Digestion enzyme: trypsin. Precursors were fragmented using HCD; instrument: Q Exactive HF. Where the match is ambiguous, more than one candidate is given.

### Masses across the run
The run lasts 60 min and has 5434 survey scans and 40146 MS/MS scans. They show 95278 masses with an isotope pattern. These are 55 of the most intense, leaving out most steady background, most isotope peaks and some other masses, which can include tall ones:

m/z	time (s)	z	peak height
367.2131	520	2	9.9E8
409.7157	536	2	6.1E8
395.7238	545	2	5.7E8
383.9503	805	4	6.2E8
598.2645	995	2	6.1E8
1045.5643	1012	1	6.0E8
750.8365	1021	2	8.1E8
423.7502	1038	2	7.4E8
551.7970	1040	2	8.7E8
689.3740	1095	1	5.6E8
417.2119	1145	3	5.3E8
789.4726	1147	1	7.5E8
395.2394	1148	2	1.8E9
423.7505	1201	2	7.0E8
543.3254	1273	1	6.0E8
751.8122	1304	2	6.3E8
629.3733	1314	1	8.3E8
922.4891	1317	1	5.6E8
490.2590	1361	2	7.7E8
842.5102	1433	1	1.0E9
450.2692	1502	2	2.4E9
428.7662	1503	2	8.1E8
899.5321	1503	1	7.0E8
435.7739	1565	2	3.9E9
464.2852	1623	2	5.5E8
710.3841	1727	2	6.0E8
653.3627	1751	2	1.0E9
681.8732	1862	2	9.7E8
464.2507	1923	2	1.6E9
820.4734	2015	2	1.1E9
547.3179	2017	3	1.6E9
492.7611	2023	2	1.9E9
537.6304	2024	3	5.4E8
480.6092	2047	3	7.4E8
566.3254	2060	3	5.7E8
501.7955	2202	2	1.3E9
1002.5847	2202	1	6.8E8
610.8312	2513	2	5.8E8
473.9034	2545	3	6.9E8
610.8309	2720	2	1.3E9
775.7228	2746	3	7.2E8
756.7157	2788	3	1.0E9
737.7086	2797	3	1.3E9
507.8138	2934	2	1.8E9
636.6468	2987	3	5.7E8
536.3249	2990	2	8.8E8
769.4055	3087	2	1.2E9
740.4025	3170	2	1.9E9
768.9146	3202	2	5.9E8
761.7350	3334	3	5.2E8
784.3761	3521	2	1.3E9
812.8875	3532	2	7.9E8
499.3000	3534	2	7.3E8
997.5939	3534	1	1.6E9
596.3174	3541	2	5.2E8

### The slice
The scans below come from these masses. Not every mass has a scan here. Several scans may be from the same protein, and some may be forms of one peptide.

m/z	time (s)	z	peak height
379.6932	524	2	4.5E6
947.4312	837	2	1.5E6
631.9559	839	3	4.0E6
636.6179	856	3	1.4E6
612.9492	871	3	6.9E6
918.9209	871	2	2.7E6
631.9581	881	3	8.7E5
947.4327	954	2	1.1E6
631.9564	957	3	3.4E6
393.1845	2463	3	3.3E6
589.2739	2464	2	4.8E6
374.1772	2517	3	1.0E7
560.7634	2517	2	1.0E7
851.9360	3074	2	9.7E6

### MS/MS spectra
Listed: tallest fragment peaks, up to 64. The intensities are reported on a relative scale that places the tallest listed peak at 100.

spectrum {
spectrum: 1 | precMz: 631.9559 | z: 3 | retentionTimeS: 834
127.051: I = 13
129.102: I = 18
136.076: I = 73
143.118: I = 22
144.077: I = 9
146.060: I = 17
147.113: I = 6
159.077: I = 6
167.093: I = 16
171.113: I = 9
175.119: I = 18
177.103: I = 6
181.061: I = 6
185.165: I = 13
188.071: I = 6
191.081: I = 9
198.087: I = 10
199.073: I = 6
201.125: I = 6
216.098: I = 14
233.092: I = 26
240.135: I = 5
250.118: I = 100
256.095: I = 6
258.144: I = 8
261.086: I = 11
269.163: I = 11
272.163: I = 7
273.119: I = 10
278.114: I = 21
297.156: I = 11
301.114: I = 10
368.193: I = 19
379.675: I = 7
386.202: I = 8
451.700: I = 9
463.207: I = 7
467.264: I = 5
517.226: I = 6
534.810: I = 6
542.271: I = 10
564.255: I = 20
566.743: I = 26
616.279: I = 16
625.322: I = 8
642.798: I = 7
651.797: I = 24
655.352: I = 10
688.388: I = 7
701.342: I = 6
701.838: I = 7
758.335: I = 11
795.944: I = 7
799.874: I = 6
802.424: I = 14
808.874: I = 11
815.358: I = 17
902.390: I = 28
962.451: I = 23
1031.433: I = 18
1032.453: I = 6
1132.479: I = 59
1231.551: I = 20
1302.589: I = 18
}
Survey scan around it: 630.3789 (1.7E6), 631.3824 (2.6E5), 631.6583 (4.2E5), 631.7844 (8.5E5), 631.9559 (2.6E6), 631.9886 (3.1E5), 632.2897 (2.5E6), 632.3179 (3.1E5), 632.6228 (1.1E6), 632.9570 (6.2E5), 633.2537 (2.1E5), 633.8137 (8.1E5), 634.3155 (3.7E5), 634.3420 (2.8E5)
Best hit: NYGGTVAVTESGH[+57.0215]TC[+57.0215]QR - 0.90
Fragment annotation: imm Y = 136.08 | int. VA-CO = 143.12 | int. GT = 159.08 | int. VA = 171.11 | y1 = 175.12 | int. GGT-H2O = 198.09 | int. TV = 201.13 | int. GGT = 216.10 | int. GTV-H2O = 240.14 | a2 = 250.12 | int. GTV = 258.14 | b2-NH3 = 261.09 | b2 = 278.11 | y5 2+ = 379.68 | y7 2+ = 451.70 | y3 = 463.21 | y4 = 564.26 | y9 2+ = 566.74 | y10 2+ = 616.28 | y11-H2O 2+ = 642.80 | y11 2+ = 651.80 | y5 = 758.34 | y15-H2O 2+ = 799.87 | y15 2+ = 808.87 | y6 = 815.36 | y7 = 902.39 | y8 = 1031.43 | y9 = 1132.48 | y10 = 1231.55 | y11 = 1302.59

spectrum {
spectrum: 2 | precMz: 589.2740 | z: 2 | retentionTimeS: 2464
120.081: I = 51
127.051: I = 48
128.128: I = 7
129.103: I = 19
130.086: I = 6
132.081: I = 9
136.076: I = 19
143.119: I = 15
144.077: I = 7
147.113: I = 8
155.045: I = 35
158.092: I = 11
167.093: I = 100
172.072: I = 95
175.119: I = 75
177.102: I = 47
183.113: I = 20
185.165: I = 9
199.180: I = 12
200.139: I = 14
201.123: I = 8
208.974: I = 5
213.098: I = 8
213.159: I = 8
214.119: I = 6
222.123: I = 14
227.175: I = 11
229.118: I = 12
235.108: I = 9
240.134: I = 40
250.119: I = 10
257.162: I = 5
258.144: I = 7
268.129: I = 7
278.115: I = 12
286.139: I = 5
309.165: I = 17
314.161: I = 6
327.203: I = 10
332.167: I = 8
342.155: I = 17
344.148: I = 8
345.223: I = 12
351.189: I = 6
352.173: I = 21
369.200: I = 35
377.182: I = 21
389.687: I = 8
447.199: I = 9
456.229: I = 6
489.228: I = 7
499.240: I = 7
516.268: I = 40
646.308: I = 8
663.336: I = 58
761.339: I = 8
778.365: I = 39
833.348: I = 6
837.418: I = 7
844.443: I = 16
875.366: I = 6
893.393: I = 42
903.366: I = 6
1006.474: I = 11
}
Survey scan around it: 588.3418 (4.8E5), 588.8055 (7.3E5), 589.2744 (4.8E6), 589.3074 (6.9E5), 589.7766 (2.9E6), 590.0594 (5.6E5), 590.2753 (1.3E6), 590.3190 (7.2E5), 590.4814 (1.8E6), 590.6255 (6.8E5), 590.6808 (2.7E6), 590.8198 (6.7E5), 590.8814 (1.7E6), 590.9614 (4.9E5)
Best hit: GNLDDFFH[+57.0215]R - 0.90
Fragment annotation: imm F = 120.08 | a2 = 144.08 | b2-NH3 = 155.05 | y1-NH3 = 158.09 | b2 = 172.07 | y1 = 175.12 | int. LD-CO = 201.12 | int. LD = 229.12 | a3 = 257.16 | b3-NH3 = 268.13 | int. FH[+57.0215]-CO = 314.16 | int. FH[+57.0215] = 342.16 | int. LDD = 344.15 | y2-H2O = 351.19 | y2-NH3 = 352.17 | y2 = 369.20 | y5 2+ = 389.69 | y6 2+ = 447.20 | int. FFH[+57.0215] = 489.23 | y3-NH3 = 499.24 | y3 = 516.27 | y4-NH3 = 646.31 | y4 = 663.34 | y5-NH3 = 761.34 | y5 = 778.37 | y6 = 893.39 | y7 = 1006.47

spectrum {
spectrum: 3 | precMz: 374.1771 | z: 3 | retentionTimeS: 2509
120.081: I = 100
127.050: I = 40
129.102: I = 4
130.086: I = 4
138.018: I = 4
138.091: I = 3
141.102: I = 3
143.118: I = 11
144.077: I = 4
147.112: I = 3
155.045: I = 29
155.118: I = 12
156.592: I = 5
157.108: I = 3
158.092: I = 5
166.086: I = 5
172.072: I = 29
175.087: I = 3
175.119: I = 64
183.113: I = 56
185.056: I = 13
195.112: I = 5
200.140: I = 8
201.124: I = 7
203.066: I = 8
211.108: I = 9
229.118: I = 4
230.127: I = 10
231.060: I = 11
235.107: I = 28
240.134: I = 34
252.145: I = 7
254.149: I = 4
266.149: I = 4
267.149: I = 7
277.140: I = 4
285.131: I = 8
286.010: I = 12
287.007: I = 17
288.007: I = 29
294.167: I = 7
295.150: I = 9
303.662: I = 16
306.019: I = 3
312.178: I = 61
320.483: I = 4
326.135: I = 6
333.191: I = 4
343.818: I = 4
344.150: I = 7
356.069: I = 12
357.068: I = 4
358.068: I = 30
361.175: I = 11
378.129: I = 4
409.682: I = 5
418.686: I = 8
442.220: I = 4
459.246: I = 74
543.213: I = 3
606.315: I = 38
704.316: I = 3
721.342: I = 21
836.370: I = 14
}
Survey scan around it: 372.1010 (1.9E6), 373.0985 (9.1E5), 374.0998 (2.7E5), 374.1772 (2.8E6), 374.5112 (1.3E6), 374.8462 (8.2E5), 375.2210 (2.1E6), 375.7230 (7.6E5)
Relative to scan 2, this peptide measures about 57.02 Da lighter. The peaks in common include that scan's b2 and y1. Moved by the same mass, divided by the ion's charge: that scan's y2 to 312.18, y3 to 459.25, y4 to 606.32, y5 to 721.34, y5 2+ to 361.18.
Best hit: GNLDDFFHR - 0.99
Fragment annotation: imm F = 120.08 | a2 = 144.08 | b2-NH3 = 155.05 | y2 2+ = 156.59 | y1-H2O = 157.11 | y1-NH3 = 158.09 | b2 = 172.07 | y1 = 175.12 | int. LD-CO = 201.12 | int. DD-CO = 203.07 | int. LD = 229.12 | y3 2+ = 230.13 | int. DD = 231.06 | y2-H2O = 294.17 | y2-NH3 = 295.15 | y4 2+ = 303.66 | y2 = 312.18 | y5 2+ = 361.18 | int. DDF = 378.13 | y6-H2O 2+ = 409.68 | y6 2+ = 418.69 | y3-NH3 = 442.22 | y3 = 459.25 | y4 = 606.32 | y5-NH3 = 704.32 | y5 = 721.34 | y6 = 836.37

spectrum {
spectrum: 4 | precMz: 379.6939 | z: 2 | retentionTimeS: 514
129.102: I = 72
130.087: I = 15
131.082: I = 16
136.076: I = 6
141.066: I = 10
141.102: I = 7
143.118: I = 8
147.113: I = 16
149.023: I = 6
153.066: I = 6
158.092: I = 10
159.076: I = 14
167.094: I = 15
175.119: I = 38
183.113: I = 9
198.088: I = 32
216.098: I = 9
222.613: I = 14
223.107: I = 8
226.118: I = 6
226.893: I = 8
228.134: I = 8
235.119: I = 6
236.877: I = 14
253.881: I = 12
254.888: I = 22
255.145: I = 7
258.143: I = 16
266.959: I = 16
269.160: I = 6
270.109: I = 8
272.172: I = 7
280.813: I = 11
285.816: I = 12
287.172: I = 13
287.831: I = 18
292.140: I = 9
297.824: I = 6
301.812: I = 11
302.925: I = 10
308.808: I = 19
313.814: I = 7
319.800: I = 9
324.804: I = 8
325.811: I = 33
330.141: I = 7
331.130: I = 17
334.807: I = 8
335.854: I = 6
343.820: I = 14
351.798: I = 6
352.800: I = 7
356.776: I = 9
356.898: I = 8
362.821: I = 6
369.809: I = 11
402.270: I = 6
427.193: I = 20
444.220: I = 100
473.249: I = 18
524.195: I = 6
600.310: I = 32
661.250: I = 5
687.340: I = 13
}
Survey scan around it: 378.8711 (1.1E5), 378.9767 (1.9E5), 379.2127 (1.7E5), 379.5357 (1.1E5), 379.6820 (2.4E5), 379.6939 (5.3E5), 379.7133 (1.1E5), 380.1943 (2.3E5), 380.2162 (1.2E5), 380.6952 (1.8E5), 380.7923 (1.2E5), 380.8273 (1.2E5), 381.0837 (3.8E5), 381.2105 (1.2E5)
Best hit: ASGVPD[+57.0215]R - 0.70 or something else - 0.30
Fragment annotation: a2 = 131.08 | b2-H2O = 141.07 | y1-NH3 = 158.09 | b2 = 159.08 | y1 = 175.12 | b3-H2O = 198.09 | b3 = 216.10 | y2-NH3 = 330.14 | y3-NH3 = 427.19 | y3 = 444.22 | y5 = 600.31 | y6 = 687.34

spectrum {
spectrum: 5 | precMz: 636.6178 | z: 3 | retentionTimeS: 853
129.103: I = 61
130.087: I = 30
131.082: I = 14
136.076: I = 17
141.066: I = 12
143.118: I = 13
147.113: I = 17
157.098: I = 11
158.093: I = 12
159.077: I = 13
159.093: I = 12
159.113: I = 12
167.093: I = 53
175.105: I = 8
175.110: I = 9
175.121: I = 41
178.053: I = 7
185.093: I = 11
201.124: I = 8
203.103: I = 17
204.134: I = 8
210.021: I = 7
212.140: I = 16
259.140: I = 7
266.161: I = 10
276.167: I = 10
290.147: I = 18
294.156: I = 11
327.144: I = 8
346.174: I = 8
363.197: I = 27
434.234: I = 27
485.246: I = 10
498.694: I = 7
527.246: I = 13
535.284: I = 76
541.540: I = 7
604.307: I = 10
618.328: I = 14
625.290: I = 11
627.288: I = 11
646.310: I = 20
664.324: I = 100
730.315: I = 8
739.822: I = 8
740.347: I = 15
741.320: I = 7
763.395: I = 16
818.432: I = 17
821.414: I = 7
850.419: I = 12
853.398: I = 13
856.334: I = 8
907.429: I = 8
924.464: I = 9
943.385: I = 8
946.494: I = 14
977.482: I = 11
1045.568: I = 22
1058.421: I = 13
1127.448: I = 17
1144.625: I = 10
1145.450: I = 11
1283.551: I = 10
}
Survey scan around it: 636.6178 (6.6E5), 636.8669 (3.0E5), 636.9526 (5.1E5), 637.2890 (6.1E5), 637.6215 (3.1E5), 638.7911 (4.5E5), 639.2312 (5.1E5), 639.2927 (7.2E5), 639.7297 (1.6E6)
Best hit: TTDLH[+57.0215]TC[+57.0215]GDSVETASTR - 0.30 or [+57.0215]-TTDLHTC[+57.0215]GDSVETASTR - 0.25 or TTD[+57.0215]LHTC[+57.0215]GDSVETASTR - 0.20 or something else - 0.25
The site of the modification is ambiguous.
Fragment annotation for the first candidate: int. AS-CO = 131.08 | int. AS-H2O = 141.07 | y1-NH3 = 158.09 | int. AS = 159.08 | a2 = 175.11 | y1 = 175.12 | b2-H2O = 185.09 | b2 = 203.10 | y2-NH3 = 259.14 | y2 = 276.17 | y3-NH3 = 346.17 | y3 = 363.20 | y4 = 434.23 | y5 = 535.28 | b5 = 625.29 | y6-H2O = 646.31 | y6 = 664.32 | y13-H2O 2+ = 730.32 | y7 = 763.40 | y8 = 850.42 | b8 = 943.39 | b9 = 1058.42 | b10-H2O = 1127.45 | b10 = 1145.45 | y12 = 1283.55

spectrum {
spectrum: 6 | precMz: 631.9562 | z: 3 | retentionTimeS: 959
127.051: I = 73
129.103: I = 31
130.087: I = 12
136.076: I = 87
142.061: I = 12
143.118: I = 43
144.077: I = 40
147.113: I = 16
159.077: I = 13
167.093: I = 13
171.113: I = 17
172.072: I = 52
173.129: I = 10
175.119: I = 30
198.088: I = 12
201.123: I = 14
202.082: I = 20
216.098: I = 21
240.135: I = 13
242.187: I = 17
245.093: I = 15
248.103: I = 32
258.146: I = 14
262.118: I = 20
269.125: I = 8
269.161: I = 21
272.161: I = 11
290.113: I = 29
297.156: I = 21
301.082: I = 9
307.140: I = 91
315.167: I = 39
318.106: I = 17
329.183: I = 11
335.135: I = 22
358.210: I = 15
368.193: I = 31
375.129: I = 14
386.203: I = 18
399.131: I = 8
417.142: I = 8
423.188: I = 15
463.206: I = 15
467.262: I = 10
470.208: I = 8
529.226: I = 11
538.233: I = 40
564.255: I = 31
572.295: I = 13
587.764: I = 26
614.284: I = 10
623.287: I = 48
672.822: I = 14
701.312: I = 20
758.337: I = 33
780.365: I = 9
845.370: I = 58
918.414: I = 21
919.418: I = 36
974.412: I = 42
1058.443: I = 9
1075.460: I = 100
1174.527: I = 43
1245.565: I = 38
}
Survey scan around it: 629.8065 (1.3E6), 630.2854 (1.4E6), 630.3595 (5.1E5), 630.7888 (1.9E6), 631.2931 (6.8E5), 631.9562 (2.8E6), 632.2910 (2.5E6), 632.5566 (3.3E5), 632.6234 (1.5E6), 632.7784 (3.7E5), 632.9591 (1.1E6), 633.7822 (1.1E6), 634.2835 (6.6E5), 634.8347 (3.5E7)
Best hit: no peptide assigned

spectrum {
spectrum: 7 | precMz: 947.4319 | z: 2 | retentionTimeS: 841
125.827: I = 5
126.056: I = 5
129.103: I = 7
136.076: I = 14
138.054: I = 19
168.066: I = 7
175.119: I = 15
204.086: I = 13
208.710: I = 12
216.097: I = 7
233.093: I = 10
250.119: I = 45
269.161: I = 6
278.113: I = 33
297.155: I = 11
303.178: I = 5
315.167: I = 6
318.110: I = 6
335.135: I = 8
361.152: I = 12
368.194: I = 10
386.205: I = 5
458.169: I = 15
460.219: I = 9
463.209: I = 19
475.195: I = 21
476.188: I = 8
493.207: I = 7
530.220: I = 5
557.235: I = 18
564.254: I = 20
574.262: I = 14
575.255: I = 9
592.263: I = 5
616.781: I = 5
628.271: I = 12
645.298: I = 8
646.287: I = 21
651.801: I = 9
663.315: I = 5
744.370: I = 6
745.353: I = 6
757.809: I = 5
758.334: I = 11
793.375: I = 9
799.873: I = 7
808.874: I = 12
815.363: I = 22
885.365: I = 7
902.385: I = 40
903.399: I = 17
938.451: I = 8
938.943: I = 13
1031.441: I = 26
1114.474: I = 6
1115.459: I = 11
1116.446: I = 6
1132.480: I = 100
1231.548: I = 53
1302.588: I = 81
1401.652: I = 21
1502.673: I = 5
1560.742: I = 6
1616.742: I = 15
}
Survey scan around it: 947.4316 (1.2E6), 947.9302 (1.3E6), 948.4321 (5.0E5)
The same neutral mass as scan 1, in a different charge state and at about the same time. Shared peaks include that scan's y6, y7, y8, y9, y10, y11, y11 2+ and y15 2+.
Best hit: NYGGTVAVTESGH[+57.0215]TC[+57.0215]QR - 0.90
Fragment annotation: imm Y = 136.08 | y1 = 175.12 | int. GGT = 216.10 | a2 = 250.12 | b2 = 278.11 | y2 = 303.18 | int. GGTV = 315.17 | b3-NH3 = 318.11 | b3 = 335.14 | y3 = 463.21 | b5-H2O = 475.20 | b5 = 493.21 | y4 = 564.25 | b6-H2O = 574.26 | b6-NH3 = 575.26 | b6 = 592.26 | b7-H2O = 645.30 | b7-NH3 = 646.29 | y11 2+ = 651.80 | b7 = 663.32 | b8-H2O = 744.37 | b8-NH3 = 745.35 | y5 = 758.33 | y15-H2O 2+ = 799.87 | y15 2+ = 808.87 | y6 = 815.36 | y7-NH3 = 885.37 | y7 = 902.39 | y8 = 1031.44 | y9-H2O = 1114.47 | y9-NH3 = 1115.46 | y9 = 1132.48 | y10 = 1231.55 | y11 = 1302.59 | y12 = 1401.65 | y15 = 1616.74

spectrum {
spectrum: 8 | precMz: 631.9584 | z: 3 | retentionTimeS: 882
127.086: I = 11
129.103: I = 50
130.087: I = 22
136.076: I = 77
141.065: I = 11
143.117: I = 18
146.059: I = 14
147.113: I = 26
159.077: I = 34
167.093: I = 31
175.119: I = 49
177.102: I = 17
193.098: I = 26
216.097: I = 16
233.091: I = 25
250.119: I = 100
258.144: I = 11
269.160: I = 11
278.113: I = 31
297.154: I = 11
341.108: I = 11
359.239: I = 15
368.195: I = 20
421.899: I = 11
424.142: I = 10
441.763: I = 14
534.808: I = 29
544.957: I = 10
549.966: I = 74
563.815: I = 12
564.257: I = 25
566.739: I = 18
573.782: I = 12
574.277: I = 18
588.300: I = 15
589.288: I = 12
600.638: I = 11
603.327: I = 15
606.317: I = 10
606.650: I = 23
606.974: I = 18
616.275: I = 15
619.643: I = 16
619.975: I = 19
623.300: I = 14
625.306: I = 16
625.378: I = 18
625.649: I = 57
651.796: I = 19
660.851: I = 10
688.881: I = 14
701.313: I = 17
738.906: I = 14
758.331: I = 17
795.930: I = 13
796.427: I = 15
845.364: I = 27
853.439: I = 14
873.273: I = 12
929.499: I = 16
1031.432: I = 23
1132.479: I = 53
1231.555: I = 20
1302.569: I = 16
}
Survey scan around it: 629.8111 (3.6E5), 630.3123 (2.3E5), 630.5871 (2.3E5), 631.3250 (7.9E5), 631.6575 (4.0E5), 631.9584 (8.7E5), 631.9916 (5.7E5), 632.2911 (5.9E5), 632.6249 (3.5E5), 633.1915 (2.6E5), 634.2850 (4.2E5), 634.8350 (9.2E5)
Same neutral mass as scan 7, in a different charge state. A modification may sit on another residue here, which would move the fragments between the two sites. The peaks in common include scan 7's b2, y1, y4, y8, y9, y10, y11 and y11 2+.
Best hit: NYGGTVAVTE[+57.0215]SGHTC[+57.0215]QR - 0.90
Fragment annotation: imm Y = 136.08 | y1 = 175.12 | int. GGT = 216.10 | a2 = 250.12 | int. GTV = 258.14 | b2 = 278.11 | y4 = 564.26 | y9 2+ = 566.74 | y10 2+ = 616.28 | y11 2+ = 651.80 | y5 = 701.31 | y6 = 758.33 | y7 = 845.36 | y8 = 1031.43 | y9 = 1132.48 | y10 = 1231.56 | y11 = 1302.57

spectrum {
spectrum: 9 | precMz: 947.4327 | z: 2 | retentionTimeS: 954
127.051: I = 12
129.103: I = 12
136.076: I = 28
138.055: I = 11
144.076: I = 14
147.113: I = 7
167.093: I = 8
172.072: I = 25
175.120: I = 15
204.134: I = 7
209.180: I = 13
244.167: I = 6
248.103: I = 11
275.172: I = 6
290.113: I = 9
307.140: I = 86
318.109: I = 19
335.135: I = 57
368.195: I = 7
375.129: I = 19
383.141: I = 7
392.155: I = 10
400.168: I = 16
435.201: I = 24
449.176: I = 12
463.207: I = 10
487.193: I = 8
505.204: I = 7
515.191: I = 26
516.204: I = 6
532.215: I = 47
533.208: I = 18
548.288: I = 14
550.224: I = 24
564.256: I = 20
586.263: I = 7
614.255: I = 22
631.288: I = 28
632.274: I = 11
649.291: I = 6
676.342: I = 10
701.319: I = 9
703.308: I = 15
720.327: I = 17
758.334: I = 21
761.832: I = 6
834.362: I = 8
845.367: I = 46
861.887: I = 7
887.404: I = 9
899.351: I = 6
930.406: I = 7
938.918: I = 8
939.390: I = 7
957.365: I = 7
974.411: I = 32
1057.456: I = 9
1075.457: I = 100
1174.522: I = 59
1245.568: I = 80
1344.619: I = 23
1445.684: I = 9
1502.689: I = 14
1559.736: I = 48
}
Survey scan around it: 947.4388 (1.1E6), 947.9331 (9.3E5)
The same precursor as scan 7, but 2 min later. A modification may sit on another residue here, which would move the fragments between the two sites. The peaks in common include that scan's y1, y3 and y4.
Best hit: [+57.0215]-NYGGTVAVTESGHTC[+57.0215]QR - 0.80 or something else - 0.20
Fragment annotation: imm Y = 136.08 | a1 = 144.08 | b1 = 172.07 | y1 = 175.12 | a2 = 307.14 | b2-NH3 = 318.11 | b2 = 335.14 | b3-NH3 = 375.13 | b3 = 392.16 | b4 = 449.18 | y3 = 463.21 | b5-H2O = 532.22 | b5 = 550.22 | y4 = 564.26 | b6-H2O = 631.29 | b6-NH3 = 632.27 | b6 = 649.29 | y5 = 701.32 | b7-NH3 = 703.31 | b7 = 720.33 | y6 = 758.33 | y7 = 845.37 | y16 2+ = 861.89 | parent-NH3 2+ = 938.92 | y8 = 974.41 | y9-H2O = 1057.46 | y9 = 1075.46 | y10 = 1174.52 | y11 = 1245.57 | y12 = 1344.62 | y13 = 1445.68 | y14 = 1502.69 | y15 = 1559.74

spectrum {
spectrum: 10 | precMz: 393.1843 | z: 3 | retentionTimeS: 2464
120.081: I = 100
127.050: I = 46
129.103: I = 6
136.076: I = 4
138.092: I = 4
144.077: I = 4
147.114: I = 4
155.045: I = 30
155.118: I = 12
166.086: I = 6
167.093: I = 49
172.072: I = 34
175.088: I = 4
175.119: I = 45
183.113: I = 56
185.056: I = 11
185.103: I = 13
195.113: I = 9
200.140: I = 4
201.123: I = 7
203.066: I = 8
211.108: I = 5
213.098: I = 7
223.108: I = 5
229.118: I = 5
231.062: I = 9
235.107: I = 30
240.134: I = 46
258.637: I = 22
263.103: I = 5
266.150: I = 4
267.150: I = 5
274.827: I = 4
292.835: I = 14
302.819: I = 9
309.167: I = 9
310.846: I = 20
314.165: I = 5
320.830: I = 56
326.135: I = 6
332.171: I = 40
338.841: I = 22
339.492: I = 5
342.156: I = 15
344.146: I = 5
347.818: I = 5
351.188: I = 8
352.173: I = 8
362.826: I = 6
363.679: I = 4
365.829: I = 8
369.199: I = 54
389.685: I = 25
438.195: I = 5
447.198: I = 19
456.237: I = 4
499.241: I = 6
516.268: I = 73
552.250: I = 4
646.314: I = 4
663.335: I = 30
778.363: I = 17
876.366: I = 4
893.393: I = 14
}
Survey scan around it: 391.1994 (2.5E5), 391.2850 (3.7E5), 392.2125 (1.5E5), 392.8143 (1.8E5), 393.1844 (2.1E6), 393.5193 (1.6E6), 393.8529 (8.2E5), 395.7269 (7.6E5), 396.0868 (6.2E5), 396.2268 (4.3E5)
The same neutral mass as scan 2, in a different charge state and at about the same time. Recurring here: scan 2's y1, y2, y3, y4, y5, y5 2+, y6 and y6 2+.
Best hit: GNLDDFFH[+57.0215]R - 0.90
Fragment annotation: imm F = 120.08 | a2 = 144.08 | b2-NH3 = 155.05 | b2 = 172.07 | y1 = 175.12 | y2 2+ = 185.10 | int. LD-CO = 201.12 | int. DD-CO = 203.07 | int. LD = 229.12 | int. DD = 231.06 | int. DF-CO = 235.11 | y3 2+ = 258.64 | int. DF = 263.10 | y4 2+ = 332.17 | int. FH[+57.0215] = 342.16 | int. LDD = 344.15 | y2-H2O = 351.19 | y2-NH3 = 352.17 | y2 = 369.20 | y5 2+ = 389.69 | y6-H2O 2+ = 438.20 | y6 2+ = 447.20 | y3-NH3 = 499.24 | y3 = 516.27 | y8-NH3 2+ = 552.25 | y4-NH3 = 646.31 | y4 = 663.34 | y5 = 778.36 | y6-NH3 = 876.37 | y6 = 893.39

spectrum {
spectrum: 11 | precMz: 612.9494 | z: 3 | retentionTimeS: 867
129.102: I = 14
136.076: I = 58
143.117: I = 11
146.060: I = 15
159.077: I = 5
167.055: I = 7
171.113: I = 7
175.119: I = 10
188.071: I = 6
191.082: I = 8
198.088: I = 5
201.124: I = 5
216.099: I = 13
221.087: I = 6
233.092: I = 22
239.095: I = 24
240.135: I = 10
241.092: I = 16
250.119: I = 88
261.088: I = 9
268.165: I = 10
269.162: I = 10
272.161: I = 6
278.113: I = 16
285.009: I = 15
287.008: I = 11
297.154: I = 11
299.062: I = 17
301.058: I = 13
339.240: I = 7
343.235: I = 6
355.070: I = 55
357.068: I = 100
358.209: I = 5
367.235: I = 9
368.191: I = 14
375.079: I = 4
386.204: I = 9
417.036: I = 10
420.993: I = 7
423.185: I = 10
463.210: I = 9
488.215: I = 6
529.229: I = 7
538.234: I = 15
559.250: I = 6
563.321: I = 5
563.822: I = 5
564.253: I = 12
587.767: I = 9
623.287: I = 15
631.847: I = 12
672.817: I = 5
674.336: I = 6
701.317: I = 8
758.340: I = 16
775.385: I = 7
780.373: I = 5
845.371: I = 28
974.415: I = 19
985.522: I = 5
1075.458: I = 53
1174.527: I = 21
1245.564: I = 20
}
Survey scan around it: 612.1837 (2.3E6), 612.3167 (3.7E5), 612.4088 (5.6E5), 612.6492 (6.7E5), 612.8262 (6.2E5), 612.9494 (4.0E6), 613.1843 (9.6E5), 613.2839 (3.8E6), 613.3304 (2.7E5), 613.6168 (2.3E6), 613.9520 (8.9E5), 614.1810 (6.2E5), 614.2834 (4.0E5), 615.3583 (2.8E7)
Against scan 1, the neutral mass is about 57.02 Da lighter. The peaks in common include that scan's b2, y1, y3 and y4. Shifted by that mass, divided by the ion's charge: that scan's y5 to 701.32, y6 to 758.34, y7 to 845.37, y7 2+ to 423.19, y8 to 974.42.
Best hit: NYGGTVAVTESGHTC[+57.0215]QR - 0.99
Fragment annotation: imm Y = 136.08 | int. VA-CO = 143.12 | int. GT = 159.08 | int. VA = 171.11 | y1 = 175.12 | int. GGT-H2O = 198.09 | int. TV = 201.12 | int. GGT = 216.10 | a2 = 250.12 | b2-NH3 = 261.09 | int. TVA = 272.16 | b2 = 278.11 | y7 2+ = 423.19 | y3 = 463.21 | y9-H2O 2+ = 529.23 | y9 2+ = 538.23 | y4 = 564.25 | y10 2+ = 587.77 | y11 2+ = 623.29 | y12 2+ = 672.82 | y5 = 701.32 | y6 = 758.34 | y15 2+ = 780.37 | y7 = 845.37 | y8 = 974.42 | y9 = 1075.46 | y10 = 1174.53 | y11 = 1245.56

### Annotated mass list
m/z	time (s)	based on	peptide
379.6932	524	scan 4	ASGVPD[+57.0215]R (uncertain)
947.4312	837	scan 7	NYGGTVAVTESGH[+57.0215]TC[+57.0215]QR
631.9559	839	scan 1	NYGGTVAVTESGH[+57.0215]TC[+57.0215]QR
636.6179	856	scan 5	TTDLH[+57.0215]TC[+57.0215]GDSVETASTR (only a guess)
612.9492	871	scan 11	NYGGTVAVTESGHTC[+57.0215]QR
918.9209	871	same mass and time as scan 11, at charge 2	NYGGTVAVTESGHTC[+57.0215]QR
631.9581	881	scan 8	NYGGTVAVTE[+57.0215]SGHTC[+57.0215]QR
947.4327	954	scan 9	[+57.0215]-NYGGTVAVTESGHTC[+57.0215]QR (uncertain)
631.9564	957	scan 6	unassigned
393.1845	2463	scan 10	GNLDDFFH[+57.0215]R
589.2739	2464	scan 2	GNLDDFFH[+57.0215]R
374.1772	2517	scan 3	GNLDDFFHR
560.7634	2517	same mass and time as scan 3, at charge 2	GNLDDFFHR
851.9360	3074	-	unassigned